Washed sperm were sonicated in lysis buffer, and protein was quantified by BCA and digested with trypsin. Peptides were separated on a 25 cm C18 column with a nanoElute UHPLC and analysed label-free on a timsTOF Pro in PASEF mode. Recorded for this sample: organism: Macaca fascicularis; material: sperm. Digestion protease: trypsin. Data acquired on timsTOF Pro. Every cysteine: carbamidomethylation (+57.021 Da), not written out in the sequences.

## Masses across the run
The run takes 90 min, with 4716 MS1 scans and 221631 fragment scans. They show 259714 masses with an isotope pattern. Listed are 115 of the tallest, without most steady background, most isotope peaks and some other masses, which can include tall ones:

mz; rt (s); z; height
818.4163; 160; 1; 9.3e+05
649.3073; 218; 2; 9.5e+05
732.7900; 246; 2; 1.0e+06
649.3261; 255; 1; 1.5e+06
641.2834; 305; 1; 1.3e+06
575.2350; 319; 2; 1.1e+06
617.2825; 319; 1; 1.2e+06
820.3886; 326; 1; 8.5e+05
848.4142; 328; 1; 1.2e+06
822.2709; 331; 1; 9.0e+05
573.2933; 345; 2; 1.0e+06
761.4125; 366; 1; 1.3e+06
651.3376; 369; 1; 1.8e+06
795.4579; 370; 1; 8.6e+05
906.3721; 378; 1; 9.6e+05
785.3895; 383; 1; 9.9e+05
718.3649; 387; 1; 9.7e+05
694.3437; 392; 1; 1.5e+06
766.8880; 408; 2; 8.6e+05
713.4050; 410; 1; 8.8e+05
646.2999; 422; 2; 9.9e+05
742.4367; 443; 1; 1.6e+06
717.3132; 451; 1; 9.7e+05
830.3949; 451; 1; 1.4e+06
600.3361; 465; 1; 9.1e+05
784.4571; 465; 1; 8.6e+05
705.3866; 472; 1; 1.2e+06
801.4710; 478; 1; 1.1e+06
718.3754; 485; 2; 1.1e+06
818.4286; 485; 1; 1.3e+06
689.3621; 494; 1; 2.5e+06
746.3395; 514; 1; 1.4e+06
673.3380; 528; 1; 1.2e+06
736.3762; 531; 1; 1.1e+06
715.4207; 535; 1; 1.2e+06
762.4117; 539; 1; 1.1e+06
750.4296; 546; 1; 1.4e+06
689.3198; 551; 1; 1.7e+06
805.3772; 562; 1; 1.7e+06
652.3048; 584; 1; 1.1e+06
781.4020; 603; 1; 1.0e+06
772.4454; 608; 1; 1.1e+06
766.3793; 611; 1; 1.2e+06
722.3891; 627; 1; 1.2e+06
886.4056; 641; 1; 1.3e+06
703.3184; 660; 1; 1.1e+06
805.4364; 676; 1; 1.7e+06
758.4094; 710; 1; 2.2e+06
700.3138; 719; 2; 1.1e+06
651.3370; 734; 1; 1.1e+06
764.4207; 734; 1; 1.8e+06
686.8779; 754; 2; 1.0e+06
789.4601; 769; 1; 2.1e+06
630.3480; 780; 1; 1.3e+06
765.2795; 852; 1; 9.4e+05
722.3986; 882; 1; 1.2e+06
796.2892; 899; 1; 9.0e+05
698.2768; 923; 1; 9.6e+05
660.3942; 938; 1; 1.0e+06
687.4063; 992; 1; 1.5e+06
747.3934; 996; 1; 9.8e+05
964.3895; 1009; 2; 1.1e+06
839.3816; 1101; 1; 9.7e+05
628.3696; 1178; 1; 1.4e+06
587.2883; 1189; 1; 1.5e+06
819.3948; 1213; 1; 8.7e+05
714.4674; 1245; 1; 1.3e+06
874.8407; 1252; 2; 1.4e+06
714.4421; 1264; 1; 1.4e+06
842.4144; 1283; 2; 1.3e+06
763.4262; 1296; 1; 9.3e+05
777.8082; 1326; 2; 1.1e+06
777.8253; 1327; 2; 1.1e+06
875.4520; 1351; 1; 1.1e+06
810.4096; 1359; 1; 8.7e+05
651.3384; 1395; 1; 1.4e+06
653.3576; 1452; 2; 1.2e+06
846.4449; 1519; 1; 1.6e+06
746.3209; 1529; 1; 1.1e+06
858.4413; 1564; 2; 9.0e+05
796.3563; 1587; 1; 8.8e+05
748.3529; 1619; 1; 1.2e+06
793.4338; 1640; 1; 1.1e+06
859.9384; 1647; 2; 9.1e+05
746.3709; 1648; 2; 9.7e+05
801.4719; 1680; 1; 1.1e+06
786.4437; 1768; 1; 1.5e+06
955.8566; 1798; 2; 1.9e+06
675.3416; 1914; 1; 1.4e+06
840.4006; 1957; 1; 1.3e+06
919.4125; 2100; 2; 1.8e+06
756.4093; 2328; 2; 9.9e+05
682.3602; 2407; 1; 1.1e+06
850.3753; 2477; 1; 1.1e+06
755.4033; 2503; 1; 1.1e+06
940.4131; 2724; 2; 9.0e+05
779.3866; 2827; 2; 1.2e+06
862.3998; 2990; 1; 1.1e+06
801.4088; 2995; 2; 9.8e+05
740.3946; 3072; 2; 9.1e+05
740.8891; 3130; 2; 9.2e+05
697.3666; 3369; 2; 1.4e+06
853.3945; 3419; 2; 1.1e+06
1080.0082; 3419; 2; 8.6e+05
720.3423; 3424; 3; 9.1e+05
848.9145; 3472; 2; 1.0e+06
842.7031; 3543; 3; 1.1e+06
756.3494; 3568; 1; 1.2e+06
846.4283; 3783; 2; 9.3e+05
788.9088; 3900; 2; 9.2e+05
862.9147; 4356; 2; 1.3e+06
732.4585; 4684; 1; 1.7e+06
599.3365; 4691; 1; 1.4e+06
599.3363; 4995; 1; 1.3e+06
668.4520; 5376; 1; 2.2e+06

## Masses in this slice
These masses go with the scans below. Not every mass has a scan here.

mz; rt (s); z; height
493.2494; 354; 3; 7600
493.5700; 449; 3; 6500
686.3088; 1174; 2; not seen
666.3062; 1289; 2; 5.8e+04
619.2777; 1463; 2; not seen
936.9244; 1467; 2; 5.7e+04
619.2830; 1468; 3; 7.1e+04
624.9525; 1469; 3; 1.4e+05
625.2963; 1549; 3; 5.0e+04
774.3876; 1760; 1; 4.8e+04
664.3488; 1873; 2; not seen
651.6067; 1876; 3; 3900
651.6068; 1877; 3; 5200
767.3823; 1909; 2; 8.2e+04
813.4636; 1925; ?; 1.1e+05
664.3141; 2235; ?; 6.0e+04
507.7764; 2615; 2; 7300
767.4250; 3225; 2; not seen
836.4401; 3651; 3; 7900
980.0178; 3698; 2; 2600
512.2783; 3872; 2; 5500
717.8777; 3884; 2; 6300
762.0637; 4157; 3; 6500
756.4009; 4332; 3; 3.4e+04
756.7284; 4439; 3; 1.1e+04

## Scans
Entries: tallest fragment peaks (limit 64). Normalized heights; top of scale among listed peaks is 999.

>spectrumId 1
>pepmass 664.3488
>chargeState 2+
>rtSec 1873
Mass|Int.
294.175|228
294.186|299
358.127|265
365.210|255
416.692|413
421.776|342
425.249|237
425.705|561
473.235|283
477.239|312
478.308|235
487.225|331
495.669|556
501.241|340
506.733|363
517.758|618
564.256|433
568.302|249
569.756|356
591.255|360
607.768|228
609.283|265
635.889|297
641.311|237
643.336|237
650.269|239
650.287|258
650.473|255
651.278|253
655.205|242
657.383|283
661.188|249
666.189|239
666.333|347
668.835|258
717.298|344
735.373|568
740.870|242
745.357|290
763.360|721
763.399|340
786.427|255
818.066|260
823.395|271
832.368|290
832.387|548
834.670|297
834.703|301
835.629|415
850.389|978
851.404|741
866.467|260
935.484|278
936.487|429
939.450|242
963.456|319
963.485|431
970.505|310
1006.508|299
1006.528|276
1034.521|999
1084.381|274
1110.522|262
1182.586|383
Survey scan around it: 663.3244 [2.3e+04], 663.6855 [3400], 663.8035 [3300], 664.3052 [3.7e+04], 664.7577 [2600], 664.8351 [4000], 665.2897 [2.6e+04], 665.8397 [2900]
Suggested sequence: RGSGEYLSLAFK (98%)
Explained peaks: y2 = 294.186, b8^2+ = 425.705, b9-18^2+ = 473.235, y4 = 478.308, b5 = 487.225, b10^2+ = 517.758, b6 = 650.287, a7 = 735.373, b7-18 = 745.357, b7 = 763.360, b8-18 = 832.387, b8 = 850.389, a9 = 935.484, b9 = 963.485, a10 = 1006.528, b10 = 1034.521

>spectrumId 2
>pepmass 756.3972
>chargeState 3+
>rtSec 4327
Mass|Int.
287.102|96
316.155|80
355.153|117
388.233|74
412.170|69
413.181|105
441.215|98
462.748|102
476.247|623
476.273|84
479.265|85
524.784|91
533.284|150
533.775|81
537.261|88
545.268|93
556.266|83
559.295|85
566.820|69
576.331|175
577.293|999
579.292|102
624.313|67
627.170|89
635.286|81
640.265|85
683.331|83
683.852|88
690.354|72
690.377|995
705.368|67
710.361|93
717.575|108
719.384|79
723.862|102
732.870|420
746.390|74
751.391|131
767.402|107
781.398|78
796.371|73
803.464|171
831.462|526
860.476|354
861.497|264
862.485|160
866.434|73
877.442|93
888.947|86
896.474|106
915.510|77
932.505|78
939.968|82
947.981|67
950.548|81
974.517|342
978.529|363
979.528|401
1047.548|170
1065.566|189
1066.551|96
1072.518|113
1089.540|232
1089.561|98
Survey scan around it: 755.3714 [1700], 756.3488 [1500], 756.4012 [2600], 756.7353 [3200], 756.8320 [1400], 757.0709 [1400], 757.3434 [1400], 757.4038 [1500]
Suggested sequence: GIALHPELFSIDNGLLTPTMK (99%)
Explained peaks: y4 = 476.247, b10^2+ = 533.284, y5 = 577.293, y6 = 690.377, y13-17^2+ = 710.361, b14-18^2+ = 723.862, b14^2+ = 732.870, y7 = 803.464, b8 = 831.462, y8 = 860.476, b17^2+ = 896.474, y17-18^2+ = 947.981, y9 = 974.517, b9 = 978.529, b9 13C = 979.528, b10-18 = 1047.548, b10 = 1065.566, y10-17 = 1072.518, y10 = 1089.561

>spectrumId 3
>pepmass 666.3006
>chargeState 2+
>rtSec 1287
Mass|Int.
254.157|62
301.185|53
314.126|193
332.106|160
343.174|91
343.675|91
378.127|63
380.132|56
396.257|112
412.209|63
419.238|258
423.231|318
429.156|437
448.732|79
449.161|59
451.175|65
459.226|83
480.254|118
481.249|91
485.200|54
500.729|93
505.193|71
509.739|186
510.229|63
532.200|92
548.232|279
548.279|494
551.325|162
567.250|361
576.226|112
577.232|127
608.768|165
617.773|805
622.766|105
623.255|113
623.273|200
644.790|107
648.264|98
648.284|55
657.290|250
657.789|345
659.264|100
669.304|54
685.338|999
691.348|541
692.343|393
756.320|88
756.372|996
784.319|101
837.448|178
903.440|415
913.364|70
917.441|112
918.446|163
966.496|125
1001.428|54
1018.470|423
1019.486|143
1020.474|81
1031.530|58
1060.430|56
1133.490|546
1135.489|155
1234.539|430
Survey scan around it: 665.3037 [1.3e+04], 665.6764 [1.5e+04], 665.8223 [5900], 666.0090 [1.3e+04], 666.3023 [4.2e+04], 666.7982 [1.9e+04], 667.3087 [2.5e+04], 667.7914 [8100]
Suggested sequence: PTDDFAHEMIR (99%)
Explained peaks: b3 = 314.126, int. TDD = 332.106, y5^2+ = 343.174, int. DDF = 378.127, y3 = 419.238, b4 = 429.156, int. DDFA = 449.161, y8-18^2+ = 500.729, y8^2+ = 509.739, a5 = 548.232, y4 = 548.279, y9^2+ = 567.250, b5 = 576.226, y10-18^2+ = 608.768, y10^2+ = 617.773, precursor-18^2+ = 657.290, precursor-17^2+ = 657.789, y5 = 685.338, a7 = 756.320, y6 = 756.372, b7 = 784.319, y7 = 903.440, b8 = 913.364, y8-17 = 1001.428, y8 = 1018.470, y9 = 1133.490, y10 = 1234.539

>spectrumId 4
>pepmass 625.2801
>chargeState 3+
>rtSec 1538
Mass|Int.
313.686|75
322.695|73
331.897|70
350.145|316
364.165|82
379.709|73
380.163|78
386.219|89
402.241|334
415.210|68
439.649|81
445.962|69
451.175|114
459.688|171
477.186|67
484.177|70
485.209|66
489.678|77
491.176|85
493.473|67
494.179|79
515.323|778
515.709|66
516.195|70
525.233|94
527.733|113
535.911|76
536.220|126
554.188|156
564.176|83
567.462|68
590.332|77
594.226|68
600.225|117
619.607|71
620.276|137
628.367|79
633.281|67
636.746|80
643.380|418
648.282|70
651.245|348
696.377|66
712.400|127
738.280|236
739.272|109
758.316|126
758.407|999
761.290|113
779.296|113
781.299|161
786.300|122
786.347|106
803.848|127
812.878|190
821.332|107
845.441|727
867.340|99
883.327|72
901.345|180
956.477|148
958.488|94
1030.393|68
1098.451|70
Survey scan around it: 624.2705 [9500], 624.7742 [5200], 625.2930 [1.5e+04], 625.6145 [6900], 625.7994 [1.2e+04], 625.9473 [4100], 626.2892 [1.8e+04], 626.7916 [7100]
Suggested sequence: YSPHDWDQSN(deam)QLQVR (95%)
Explained peaks: y5-17^2+ = 313.686, int. PHD = 350.145, y6^2+ = 379.709, y3 = 402.241, b7^2+ = 451.175, b4 = 485.209, y4 = 515.323, int. PHDW = 536.220, b5 = 600.225, precursor-17^3+ = 619.607, y5 = 643.380, int. PHDWD = 651.245, a6 = 758.316, y6 = 758.407, b6 = 786.300, y13-17^2+ = 803.848, y7 = 845.441, b7-18 = 883.327, b7 = 901.345, y8-17 = 956.477

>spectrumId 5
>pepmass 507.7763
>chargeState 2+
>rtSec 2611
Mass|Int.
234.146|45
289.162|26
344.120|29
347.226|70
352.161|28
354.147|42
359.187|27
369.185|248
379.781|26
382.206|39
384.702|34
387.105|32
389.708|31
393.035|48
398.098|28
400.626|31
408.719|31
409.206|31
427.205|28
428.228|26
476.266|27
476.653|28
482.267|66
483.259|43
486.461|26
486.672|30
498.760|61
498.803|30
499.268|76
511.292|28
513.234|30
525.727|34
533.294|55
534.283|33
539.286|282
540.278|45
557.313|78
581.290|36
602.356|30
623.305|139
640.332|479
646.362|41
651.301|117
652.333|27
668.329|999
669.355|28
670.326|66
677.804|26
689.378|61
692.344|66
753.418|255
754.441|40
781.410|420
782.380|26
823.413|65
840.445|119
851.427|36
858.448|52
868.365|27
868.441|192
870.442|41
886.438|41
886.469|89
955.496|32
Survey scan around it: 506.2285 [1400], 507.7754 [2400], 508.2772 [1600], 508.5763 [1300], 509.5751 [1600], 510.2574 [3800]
Suggested sequence: RPDLGELSK (99%)
Explained peaks: y3 = 347.226, b3-17 = 352.161, b3 = 369.185, b7-18^2+ = 382.206, y4 = 476.266, b4 = 482.267, precursor-17^2+ = 499.268, a5 = 511.292, b5 = 539.286, a6 = 640.332, b6-17 = 651.301, b6 = 668.329, a7 = 753.418, b7 = 781.410, y8-18 = 840.445, y8 = 858.448, b8 = 868.441

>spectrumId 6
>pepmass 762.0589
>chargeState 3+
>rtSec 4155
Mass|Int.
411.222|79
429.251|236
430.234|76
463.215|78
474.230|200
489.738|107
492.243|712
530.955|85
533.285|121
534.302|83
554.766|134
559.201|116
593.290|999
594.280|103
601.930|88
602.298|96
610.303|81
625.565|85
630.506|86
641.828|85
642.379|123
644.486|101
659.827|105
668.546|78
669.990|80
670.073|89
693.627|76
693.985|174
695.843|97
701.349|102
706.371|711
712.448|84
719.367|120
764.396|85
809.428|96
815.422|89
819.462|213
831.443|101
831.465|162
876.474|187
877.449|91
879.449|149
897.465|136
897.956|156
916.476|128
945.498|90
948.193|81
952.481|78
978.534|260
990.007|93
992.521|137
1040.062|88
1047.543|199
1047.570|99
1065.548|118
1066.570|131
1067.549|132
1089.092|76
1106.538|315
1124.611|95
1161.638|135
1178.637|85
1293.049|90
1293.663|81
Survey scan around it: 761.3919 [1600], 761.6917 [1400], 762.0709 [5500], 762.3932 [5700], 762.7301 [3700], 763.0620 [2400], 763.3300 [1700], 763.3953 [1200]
Relative to scan 2, this peptide measures about 16.99 Da heavier. Shared peaks include that scan's b8, b9, b10 and b10^2+. Moved by the same mass: scan 2's y10 to 1106.538.
Suggested sequence: GIALHPELFSIDN(deam)GLLTPTM(ox)K (98%)
Explained peaks: y8-17^2+ = 430.234, int. FSID = 463.215, y4-18 = 474.230, y4 = 492.243, b10^2+ = 533.285, y5 = 593.290, y11^2+ = 610.303, y6-64 = 642.379, b13-18^2+ = 695.843, y6 = 706.371, y7 = 819.462, b8 = 831.465, y8 = 876.474, b18^2+ = 945.498, b9 = 978.534, b10-18 = 1047.570, b10 = 1065.548, y10 = 1106.538, b11 = 1178.637, b12 = 1293.663

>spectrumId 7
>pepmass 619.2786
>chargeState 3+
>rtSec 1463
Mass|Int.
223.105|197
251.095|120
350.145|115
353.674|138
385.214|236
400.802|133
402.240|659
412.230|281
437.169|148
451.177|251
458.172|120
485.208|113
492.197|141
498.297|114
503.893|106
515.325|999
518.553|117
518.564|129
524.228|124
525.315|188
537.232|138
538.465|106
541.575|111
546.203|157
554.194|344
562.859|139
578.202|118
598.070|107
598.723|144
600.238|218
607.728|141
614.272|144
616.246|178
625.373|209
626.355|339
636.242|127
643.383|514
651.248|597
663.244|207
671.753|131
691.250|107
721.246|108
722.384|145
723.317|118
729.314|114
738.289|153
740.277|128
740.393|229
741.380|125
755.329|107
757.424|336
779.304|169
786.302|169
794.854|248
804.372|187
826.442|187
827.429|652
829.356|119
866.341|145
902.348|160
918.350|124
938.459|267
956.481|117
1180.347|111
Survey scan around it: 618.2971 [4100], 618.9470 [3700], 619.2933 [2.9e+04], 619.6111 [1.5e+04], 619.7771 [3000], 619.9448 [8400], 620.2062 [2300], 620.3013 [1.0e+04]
Against scan 4, this peptide measures about 18.00 Da lighter. Recurring here: that scan's b4, b5, b6, b7^2+, y3, y4 and y5. Shifted by that mass: that scan's y6 to 740.393, y7 to 827.429.
Suggested sequence: YSPHDWDQSN(-nh3)QLQVR (65%); YSPHDWDQ(-nh3)SNQLQVR (5%)
Localization is not certain.
Explained peaks, assuming the first: a2 = 223.105, int. PHD = 350.145, y3-17 = 385.214, y3 = 402.240, b7^2+ = 451.177, b4 = 485.208, y4-17 = 498.297, y4 = 515.325, int. HDWD = 554.194, b10-17^2+ = 598.723, b5 = 600.238, y5-17 = 626.355, y5 = 643.383, int. PHDWD = 651.248, y6 = 740.393, int. PHDWDQ = 779.304, b6 = 786.302, y13-17^2+ = 794.854, y7 = 827.429, y8-17 = 938.459

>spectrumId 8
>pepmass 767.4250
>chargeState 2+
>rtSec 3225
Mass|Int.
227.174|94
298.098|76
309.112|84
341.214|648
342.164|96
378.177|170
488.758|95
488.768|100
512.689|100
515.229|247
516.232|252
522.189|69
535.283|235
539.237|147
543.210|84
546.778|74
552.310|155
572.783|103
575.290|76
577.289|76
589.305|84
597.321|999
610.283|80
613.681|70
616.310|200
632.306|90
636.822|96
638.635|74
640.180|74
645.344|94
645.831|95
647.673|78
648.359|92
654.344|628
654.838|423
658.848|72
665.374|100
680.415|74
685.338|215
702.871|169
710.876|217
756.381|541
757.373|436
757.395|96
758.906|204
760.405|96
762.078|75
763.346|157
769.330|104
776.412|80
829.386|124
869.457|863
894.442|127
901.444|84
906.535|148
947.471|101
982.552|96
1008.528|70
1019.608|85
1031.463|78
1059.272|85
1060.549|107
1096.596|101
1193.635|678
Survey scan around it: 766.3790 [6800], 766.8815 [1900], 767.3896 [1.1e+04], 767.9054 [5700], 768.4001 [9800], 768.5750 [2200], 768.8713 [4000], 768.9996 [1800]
Suggested sequence: LLNPNLLAGIHCAK (99%)
Explained peaks: b2 = 227.174, b3 = 341.214, y3 = 378.177, y4 = 515.229, b5-17 = 535.283, b5 = 552.310, y11^2+ = 597.321, y12-17^2+ = 645.831, b6-17 = 648.359, y12^2+ = 654.344, b12^2+ = 658.848, y6 = 685.338, y13^2+ = 710.876, y7 = 756.381, precursor-17^2+ = 758.906, y8 = 869.457, b9 = 906.535, y9 = 982.552, b10 = 1019.608, y10 = 1096.596, y11 = 1193.635

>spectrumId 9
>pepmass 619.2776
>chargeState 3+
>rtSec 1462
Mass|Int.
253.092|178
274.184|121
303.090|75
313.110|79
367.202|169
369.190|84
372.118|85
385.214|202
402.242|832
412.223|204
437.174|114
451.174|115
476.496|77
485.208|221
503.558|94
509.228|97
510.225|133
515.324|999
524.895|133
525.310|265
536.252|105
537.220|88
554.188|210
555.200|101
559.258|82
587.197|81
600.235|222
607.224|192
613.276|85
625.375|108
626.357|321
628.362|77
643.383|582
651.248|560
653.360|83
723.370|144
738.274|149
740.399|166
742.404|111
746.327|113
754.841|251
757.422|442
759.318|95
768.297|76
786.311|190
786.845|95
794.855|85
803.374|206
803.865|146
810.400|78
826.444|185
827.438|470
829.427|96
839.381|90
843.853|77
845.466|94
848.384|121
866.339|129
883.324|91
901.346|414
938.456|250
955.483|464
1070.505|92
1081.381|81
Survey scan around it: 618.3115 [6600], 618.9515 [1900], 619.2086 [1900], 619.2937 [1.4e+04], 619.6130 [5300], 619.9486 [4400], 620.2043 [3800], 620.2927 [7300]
Relative to scan 4, this peptide measures about 18.01 Da lighter. Shared peaks include that scan's b4, b5, b6, b7, b7^2+, y3, y4 and y5. Shifted by that mass: scan 4's y6 to 740.399, y7 to 827.438.
Suggested sequence: YSPHDWDQSN(-nh3)QLQVR (65%)
Explained peaks: int. HD = 253.092, y2 = 274.184, int. QSN(-nh3) = 313.110, y3-17 = 385.214, y3 = 402.242, int. SPHD = 437.174, b7^2+ = 451.174, b4 = 485.208, y4 = 515.324, b5 = 600.235, b10^2+ = 607.224, precursor-18^3+ = 613.276, y5-17 = 626.357, y5 = 643.383, int. PHDWD = 651.248, y6-17 = 723.370, y6 = 740.399, y12-17^2+ = 746.327, y12^2+ = 754.841, b6-18 = 768.297, b6 = 786.311, y13-17^2+ = 794.855, y13^2+ = 803.374, y7-17 = 810.400, y7 = 827.438, b7-18 = 883.324, b7 = 901.346, y8-17 = 938.456, y8 = 955.483, y9 = 1070.505

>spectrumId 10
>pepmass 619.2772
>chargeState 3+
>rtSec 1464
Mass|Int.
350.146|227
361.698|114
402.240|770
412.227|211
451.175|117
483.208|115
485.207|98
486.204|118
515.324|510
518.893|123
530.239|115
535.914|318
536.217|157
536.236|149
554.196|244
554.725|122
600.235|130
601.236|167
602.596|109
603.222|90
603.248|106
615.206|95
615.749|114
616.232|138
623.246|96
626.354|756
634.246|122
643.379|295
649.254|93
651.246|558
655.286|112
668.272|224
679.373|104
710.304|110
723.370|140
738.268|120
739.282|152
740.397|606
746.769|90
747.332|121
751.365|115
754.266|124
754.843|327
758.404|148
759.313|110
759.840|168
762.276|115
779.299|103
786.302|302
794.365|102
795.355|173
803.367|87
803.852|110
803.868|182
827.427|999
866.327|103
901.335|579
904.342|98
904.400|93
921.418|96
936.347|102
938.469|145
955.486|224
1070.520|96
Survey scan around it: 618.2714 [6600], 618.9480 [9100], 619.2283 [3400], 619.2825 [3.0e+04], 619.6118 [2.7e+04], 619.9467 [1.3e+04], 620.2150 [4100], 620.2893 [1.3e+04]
Against scan 4, the neutral mass is about 18.01 Da lighter. The peaks in common include scan 4's b4, b5, b6, b7, b7^2+, y3, y4 and y5. Moved by the same mass: scan 4's y6 to 740.397, y7 to 827.427.
Suggested sequence: YSPHDWDQSN(-nh3)QLQVR (65%); YSPHDWDQSNQ(-nh3)LQVR (5%)
Localization is not certain.
Explained peaks, assuming the first: y3 = 402.240, b7^2+ = 451.175, b4 = 485.207, y4 = 515.324, y13^3+ = 535.914, int. PHDW = 536.217, int. HDWD = 554.196, b5 = 600.235, y5-17 = 626.354, y5 = 643.379, int. PHDWD = 651.246, y6-17 = 723.370, y6 = 740.397, y12^2+ = 754.843, int. PHDWDQ = 779.299, b6 = 786.302, y13-18^2+ = 794.365, y13^2+ = 803.367, y7 = 827.427, b7 = 901.335, y8-17 = 938.469, y8 = 955.486, y9 = 1070.520

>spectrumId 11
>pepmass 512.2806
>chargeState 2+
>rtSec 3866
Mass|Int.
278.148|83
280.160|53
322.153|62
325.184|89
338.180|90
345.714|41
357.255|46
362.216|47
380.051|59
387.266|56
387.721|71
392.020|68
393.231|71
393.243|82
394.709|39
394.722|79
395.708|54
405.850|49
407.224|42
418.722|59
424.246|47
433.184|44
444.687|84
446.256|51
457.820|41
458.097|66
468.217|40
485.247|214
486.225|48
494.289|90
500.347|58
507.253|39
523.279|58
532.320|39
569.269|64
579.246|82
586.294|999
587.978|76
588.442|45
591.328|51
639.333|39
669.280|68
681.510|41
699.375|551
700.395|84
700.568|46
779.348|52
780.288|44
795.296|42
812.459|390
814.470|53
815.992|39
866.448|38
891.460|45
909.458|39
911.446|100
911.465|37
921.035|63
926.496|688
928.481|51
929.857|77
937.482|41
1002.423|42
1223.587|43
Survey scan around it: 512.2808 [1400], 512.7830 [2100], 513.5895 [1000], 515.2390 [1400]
Suggested sequence: PNLLTFYR (99%)
Explained peaks: b3 = 325.184, y2 = 338.180, y3-17 = 468.217, y3 = 485.247, y4-17 = 569.269, y4 = 586.294, y5 = 699.375, y6 = 812.459, y7 = 926.496

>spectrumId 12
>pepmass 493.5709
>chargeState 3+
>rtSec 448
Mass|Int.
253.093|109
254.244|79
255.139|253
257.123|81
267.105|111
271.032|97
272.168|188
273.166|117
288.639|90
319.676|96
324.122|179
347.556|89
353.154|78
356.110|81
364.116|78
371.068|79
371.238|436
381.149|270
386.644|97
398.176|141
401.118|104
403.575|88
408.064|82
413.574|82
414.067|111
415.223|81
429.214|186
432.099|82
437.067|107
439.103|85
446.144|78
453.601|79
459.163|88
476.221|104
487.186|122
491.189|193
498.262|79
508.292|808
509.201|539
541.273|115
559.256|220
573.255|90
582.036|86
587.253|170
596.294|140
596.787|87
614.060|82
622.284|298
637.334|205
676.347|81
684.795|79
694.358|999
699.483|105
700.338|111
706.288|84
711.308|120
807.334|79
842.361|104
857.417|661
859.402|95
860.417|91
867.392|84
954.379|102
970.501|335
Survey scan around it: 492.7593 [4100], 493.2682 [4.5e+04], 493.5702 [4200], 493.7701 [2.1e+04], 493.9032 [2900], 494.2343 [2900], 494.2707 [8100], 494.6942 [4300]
Suggested sequence: N(deam)HQQIYGEHVPR (95%)
Explained peaks: b2 = 253.093, y2-17 = 255.139, int. QQ = 257.123, int. EH = 267.105, y2 = 272.168, a3 = 353.154, b3-17 = 364.116, y3 = 371.238, b3 = 381.149, y7^2+ = 429.214, int. YGEH = 487.186, b4-18 = 491.189, y4 = 508.292, b4 = 509.201, y9-17^2+ = 541.273, b5 = 622.284, y5 = 637.334, y6-18 = 676.347, y6 = 694.358, b7 = 842.361, y7 = 857.417, b8-17 = 954.379, y8 = 970.501

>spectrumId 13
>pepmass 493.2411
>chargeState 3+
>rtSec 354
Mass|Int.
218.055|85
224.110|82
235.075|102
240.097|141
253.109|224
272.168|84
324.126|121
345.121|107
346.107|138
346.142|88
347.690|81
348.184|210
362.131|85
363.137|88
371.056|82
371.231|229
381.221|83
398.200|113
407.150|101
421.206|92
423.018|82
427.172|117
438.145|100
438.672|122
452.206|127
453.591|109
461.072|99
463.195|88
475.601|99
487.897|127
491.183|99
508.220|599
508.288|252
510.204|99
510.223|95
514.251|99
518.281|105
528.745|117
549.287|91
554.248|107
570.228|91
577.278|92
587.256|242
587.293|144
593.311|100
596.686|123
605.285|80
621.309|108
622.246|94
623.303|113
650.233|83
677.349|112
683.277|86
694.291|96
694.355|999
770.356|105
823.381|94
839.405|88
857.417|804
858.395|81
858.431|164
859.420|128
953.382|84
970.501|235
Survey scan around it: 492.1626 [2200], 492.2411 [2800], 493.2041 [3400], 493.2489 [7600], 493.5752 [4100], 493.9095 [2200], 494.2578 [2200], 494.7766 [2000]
Relative to scan 12, the neutral mass is about 0.99 Da lighter. Shared peaks include scan 12's y2, y3, y4, y6, y7 and y8. Shifted by that mass: scan 12's b4 to 508.220, b5 to 621.309.
Suggested sequence: NHQQIYGEHVPR (99%)
Explained peaks: a2 = 224.110, y2 = 272.168, int. GEH = 324.126, y6^2+ = 347.690, b3-17 = 363.137, y3 = 371.231, b7^2+ = 421.206, b4 = 508.220, y4 = 508.288, b9^2+ = 554.248, a5 = 593.311, b5 = 621.309, y6 = 694.355, b7-18 = 823.381, y7-18 = 839.405, y7 = 857.417, y8 = 970.501

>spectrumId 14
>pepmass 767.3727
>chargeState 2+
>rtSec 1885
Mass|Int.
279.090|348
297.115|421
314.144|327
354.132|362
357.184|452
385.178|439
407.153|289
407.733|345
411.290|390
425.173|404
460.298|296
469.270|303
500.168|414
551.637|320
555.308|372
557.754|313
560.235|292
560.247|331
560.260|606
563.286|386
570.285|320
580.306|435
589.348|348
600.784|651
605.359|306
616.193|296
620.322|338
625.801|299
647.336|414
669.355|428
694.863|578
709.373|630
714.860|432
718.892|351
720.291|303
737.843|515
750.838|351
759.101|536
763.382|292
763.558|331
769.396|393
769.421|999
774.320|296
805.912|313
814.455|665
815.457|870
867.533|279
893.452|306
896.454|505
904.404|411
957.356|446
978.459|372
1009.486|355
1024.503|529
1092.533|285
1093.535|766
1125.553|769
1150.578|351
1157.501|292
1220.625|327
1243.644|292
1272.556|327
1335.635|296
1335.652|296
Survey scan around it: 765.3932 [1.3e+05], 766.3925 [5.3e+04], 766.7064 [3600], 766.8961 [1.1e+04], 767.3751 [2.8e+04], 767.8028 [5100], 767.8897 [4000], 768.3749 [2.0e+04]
Suggested sequence: AQNAGYDPQETLVK (55%)
Explained peaks: b3-17 = 297.115, b3 = 314.144, a4 = 357.184, b4 = 385.178, y7^2+ = 407.733, b5-17 = 425.173, y5 = 589.348, b7 = 720.291, y7 = 814.455, y9 = 1092.533, y11 = 1220.625

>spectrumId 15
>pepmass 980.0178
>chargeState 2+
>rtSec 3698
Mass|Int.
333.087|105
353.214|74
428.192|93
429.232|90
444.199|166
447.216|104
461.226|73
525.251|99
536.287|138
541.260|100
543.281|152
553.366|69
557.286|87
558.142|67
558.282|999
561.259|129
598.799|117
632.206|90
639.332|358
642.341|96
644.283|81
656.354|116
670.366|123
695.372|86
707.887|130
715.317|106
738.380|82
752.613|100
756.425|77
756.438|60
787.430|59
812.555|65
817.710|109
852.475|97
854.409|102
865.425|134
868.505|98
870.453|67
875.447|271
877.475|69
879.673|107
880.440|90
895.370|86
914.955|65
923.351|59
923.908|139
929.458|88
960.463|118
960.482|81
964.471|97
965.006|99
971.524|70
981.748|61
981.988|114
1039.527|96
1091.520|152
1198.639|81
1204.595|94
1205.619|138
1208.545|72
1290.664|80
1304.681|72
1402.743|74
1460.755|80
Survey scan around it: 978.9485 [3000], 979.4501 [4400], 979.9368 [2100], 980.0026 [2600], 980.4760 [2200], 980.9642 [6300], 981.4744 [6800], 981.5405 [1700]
Suggested sequence: TDVINLVM(ox)AKLSLCTHK (70%)
Explained peaks: b4 = 429.232, b5 = 543.281, b6-17 = 639.332, b6 = 656.354, precursor-17^2+ = 971.524, y10 = 1204.595

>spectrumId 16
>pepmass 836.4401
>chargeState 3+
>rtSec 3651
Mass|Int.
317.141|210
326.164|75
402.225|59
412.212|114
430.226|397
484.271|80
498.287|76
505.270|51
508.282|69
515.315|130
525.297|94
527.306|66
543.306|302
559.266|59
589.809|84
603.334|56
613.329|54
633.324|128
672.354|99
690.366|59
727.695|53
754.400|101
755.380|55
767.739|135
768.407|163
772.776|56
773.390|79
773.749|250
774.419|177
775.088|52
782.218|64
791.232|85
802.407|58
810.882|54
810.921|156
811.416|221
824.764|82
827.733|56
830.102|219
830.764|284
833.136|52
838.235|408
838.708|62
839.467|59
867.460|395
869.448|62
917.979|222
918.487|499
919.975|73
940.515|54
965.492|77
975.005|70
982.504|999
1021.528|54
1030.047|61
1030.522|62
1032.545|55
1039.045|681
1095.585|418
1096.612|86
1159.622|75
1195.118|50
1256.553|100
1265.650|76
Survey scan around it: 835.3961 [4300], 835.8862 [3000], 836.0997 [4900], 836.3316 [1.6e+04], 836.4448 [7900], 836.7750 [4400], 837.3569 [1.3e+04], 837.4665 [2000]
Suggested sequence: unknown

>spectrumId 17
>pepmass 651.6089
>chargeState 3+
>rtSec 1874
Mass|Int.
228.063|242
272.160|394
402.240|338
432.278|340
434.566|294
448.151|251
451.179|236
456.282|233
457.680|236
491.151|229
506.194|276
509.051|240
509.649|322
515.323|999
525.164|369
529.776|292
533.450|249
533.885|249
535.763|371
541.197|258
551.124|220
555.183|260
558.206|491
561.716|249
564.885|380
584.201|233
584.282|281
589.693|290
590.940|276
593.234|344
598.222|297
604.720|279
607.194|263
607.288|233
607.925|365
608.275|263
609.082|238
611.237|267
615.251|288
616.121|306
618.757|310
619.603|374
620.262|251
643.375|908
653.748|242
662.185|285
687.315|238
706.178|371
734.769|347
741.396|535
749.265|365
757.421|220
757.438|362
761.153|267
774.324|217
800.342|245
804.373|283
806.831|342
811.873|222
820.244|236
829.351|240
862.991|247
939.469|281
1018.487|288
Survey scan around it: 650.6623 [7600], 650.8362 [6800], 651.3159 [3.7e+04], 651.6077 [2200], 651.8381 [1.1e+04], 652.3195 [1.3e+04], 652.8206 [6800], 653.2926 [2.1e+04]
Relative to scan 4, the neutral mass is about 78.99 Da heavier. Shared peaks include scan 4's y3, y4 and y5.
Suggested sequence: YS(ph)PHDWDQSNQLQVR (70%)
Explained peaks: y3 = 402.240, b7^2+ = 491.151, b8-98^2+ = 506.194, y4 = 515.323, y9-17^2+ = 535.763, b8^2+ = 555.183, b9-18^2+ = 589.693, y5 = 643.375, b5-18 = 662.185, y6 = 757.421, y13^2+ = 811.873

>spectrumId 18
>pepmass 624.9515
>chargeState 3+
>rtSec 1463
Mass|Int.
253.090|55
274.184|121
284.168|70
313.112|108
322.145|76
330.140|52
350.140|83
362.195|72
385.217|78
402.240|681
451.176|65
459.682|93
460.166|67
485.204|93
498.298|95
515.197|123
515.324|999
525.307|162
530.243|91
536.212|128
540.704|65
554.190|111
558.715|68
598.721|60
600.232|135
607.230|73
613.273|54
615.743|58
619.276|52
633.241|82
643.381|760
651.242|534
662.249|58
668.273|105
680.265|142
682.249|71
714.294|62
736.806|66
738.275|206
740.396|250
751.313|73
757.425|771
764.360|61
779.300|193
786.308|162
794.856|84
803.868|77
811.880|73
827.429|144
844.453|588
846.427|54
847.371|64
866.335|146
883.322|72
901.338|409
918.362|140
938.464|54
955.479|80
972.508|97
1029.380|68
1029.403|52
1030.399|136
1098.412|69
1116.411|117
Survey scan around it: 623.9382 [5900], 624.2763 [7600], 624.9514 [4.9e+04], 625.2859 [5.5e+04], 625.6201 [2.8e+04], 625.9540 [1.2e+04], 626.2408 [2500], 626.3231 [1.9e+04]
Against scan 4, the neutral mass is about 0.99 Da lighter. The peaks in common include that scan's b4, b5, b6, b7, b7^2+, y3, y4 and y5. Shifted by that mass: that scan's y6 to 757.425, y7 to 844.453.
Suggested sequence: YSPHDWDQSNQLQVR (99%)
Explained peaks: int. HD = 253.090, y2 = 274.184, int. SPH = 322.145, b3-18 = 330.140, int. PHD = 350.140, y3-17 = 385.217, y3 = 402.240, b7^2+ = 451.176, b4 = 485.204, y4-17 = 498.298, b8^2+ = 515.197, y4 = 515.324, int. HDWD = 554.190, b9^2+ = 558.715, b5 = 600.232, b10-17^2+ = 607.230, b10^2+ = 615.743, precursor-17^3+ = 619.276, y5 = 643.381, int. PHDWD = 651.242, y6-17 = 740.396, y6 = 757.425, int. PHDWDQ = 779.300, b6 = 786.308, y13^2+ = 811.880, y7-17 = 827.429, y7 = 844.453, b7-18 = 883.322, b7 = 901.338, y8-17 = 955.479, y8 = 972.508, b8 = 1029.403, b9-18 = 1098.412, b9 = 1116.411

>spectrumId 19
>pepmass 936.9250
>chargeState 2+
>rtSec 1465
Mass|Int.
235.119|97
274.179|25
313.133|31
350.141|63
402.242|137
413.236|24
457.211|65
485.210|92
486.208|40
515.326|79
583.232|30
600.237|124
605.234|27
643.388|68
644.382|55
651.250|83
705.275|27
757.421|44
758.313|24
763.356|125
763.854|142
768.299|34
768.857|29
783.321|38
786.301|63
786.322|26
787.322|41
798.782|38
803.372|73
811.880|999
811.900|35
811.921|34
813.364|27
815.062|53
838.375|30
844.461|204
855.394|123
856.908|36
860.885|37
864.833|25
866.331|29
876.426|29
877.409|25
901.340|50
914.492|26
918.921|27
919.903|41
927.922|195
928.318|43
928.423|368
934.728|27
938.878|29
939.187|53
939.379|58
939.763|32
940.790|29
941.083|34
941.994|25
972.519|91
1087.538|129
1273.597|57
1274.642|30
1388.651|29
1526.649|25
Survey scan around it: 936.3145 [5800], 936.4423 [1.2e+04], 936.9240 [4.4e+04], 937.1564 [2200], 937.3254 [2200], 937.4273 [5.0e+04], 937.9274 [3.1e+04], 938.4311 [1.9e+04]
Same neutral mass as scan 18, in a different charge state and at about the same time. Shared peaks include that scan's b7, y3, y4, y5, y6, y7, y8 and y13^2+.
Suggested sequence: YSPHDWDQSNQLQVR (99%)
Explained peaks: int. PH = 235.119, int. PHD = 350.141, y3 = 402.242, b4 = 485.210, y4 = 515.326, b5 = 600.237, y5 = 643.388, int. PHDWD = 651.250, y6 = 757.421, y12^2+ = 763.356, y12^2+ 13C = 763.854, b6-18 = 768.299, b6 = 786.322, y13-17^2+ = 803.372, y13^2+ = 811.880, y7 = 844.461, y14^2+ = 855.394, b7 = 901.340, precursor-18^2+ = 927.922, precursor-17^2+ = 928.423, y8 = 972.519, y9 = 1087.538, y11 = 1388.651

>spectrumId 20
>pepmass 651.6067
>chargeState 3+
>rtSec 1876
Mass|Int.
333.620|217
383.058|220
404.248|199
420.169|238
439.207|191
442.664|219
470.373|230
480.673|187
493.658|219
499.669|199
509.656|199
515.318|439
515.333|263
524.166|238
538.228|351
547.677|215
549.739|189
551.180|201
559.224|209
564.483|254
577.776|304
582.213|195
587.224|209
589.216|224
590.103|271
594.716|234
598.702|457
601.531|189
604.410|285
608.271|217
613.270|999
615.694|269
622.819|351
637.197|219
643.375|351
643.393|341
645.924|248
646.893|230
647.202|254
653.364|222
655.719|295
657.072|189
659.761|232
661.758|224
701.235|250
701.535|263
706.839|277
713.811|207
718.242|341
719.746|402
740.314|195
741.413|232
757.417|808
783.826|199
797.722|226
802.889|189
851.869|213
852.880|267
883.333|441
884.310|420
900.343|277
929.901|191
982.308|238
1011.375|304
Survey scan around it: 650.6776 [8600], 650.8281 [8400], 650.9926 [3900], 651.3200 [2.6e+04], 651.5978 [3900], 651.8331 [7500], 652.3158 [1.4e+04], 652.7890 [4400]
Suggested sequence: no peptide assigned

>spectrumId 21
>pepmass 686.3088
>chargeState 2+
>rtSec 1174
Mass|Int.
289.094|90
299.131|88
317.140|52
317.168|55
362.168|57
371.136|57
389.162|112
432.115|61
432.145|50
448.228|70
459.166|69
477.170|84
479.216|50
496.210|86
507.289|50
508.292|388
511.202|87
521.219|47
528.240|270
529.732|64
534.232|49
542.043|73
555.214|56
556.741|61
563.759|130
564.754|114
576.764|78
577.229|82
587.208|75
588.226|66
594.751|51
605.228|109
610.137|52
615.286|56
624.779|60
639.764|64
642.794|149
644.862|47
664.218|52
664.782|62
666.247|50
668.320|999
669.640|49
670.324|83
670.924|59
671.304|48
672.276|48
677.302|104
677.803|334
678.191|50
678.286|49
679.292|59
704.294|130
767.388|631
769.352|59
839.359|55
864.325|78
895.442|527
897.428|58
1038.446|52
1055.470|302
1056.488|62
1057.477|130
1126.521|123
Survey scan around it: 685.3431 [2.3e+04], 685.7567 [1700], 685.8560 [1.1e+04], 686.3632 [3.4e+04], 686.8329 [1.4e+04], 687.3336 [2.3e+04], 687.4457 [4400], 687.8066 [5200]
Suggested sequence: SGTACQVCPVHR (99%)
Explained peaks: int. CQ = 289.094, b4-18 = 299.131, b4 = 317.140, y7^2+ = 448.228, b5-18 = 459.166, b5 = 477.170, y4 = 508.292, y8^2+ = 528.240, y9^2+ = 563.759, a6 = 577.229, b6-18 = 587.208, b6 = 605.228, y11^2+ = 642.794, y5 = 668.320, precursor-18^2+ = 677.302, precursor-17^2+ = 677.803, b7 = 704.294, y6 = 767.388, b8 = 864.325, y7 = 895.442, y8-17 = 1038.446, y8 = 1055.470, y9 = 1126.521

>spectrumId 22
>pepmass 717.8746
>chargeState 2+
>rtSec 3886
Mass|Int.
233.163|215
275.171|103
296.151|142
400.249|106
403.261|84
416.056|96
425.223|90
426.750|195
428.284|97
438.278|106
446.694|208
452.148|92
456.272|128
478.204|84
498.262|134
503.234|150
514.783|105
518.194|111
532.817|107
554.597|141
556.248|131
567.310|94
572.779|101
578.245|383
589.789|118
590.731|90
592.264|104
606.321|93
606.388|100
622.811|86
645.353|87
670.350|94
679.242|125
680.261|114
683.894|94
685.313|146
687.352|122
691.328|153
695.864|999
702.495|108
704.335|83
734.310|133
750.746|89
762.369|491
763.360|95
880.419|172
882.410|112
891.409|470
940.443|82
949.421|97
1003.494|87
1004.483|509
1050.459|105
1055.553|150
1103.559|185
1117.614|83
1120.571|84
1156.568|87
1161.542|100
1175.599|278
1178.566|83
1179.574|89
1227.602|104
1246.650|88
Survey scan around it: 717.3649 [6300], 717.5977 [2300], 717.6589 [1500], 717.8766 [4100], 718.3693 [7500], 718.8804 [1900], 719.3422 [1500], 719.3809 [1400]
Suggested sequence: FLAVLEALSDSNR (99%)
Explained peaks: a2 = 233.163, y5 = 578.245, y6 = 691.328, y7 = 762.369, y8 = 891.409, y9 = 1004.483, y10 = 1103.559, y11-18 = 1156.568

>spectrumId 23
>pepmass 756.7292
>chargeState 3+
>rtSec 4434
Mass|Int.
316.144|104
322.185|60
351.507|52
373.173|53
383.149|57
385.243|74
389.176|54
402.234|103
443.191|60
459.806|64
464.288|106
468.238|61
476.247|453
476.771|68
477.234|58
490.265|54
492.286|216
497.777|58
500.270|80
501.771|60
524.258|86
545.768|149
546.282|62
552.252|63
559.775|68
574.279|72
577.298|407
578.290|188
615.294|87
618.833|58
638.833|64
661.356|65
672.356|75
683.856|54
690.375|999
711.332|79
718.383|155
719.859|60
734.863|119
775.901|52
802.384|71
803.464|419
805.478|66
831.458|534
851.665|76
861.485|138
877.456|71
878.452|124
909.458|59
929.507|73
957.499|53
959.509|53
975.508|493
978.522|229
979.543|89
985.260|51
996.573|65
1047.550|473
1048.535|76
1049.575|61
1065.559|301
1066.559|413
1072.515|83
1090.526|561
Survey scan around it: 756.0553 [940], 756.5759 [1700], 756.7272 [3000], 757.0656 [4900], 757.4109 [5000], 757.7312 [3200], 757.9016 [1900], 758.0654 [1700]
Relative to scan 2, this peptide measures about 1.00 Da heavier. Recurring here: that scan's b8, b9, b10, y4, y5, y6 and y7. Shifted by that mass: that scan's y9 to 975.508.
Suggested sequence: GIALHPELFSIDN(deam)GLLTPTMK (98%)
Explained peaks: int. SID = 316.144, int. ALH = 322.185, y7^2+ = 402.234, a5 = 464.288, y4 = 476.247, b5 = 492.286, y10^2+ = 545.768, int. PELFS = 574.279, y5 = 577.298, y6-18 = 672.356, y6 = 690.375, b7 = 718.383, y14^2+ = 775.901, y7 = 803.464, b8 = 831.458, y9-18 = 957.499, y9 = 975.508, b9 = 978.522, b10-18 = 1047.550, b10 = 1065.559, y10-18 = 1072.515, y10 = 1090.526

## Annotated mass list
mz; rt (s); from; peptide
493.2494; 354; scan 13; NHQQIYGEHVPR
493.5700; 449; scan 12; N(deam)HQQIYGEHVPR
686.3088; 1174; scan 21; SGTACQVCPVHR
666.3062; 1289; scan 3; PTDDFAHEMIR
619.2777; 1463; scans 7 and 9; YSPHDWDQSN(-nh3)QLQVR (uncertain)
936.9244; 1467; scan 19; YSPHDWDQSNQLQVR
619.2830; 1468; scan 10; YSPHDWDQSN(-nh3)QLQVR (uncertain)
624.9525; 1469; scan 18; YSPHDWDQSNQLQVR
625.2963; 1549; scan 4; YSPHDWDQSN(deam)QLQVR
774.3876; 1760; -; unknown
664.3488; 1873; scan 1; RGSGEYLSLAFK
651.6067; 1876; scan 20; unknown
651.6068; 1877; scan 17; YS(ph)PHDWDQSNQLQVR (uncertain)
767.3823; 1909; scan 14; AQNAGYDPQETLVK (uncertain)
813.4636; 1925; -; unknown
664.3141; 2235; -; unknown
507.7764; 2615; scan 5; RPDLGELSK
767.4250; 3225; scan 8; LLNPNLLAGIHCAK
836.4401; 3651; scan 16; unknown
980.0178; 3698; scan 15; TDVINLVM(ox)AKLSLCTHK (uncertain)
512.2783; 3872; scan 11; PNLLTFYR
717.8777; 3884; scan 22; FLAVLEALSDSNR
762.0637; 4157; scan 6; GIALHPELFSIDN(deam)GLLTPTM(ox)K
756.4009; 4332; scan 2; GIALHPELFSIDNGLLTPTMK
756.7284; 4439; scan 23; GIALHPELFSIDN(deam)GLLTPTMK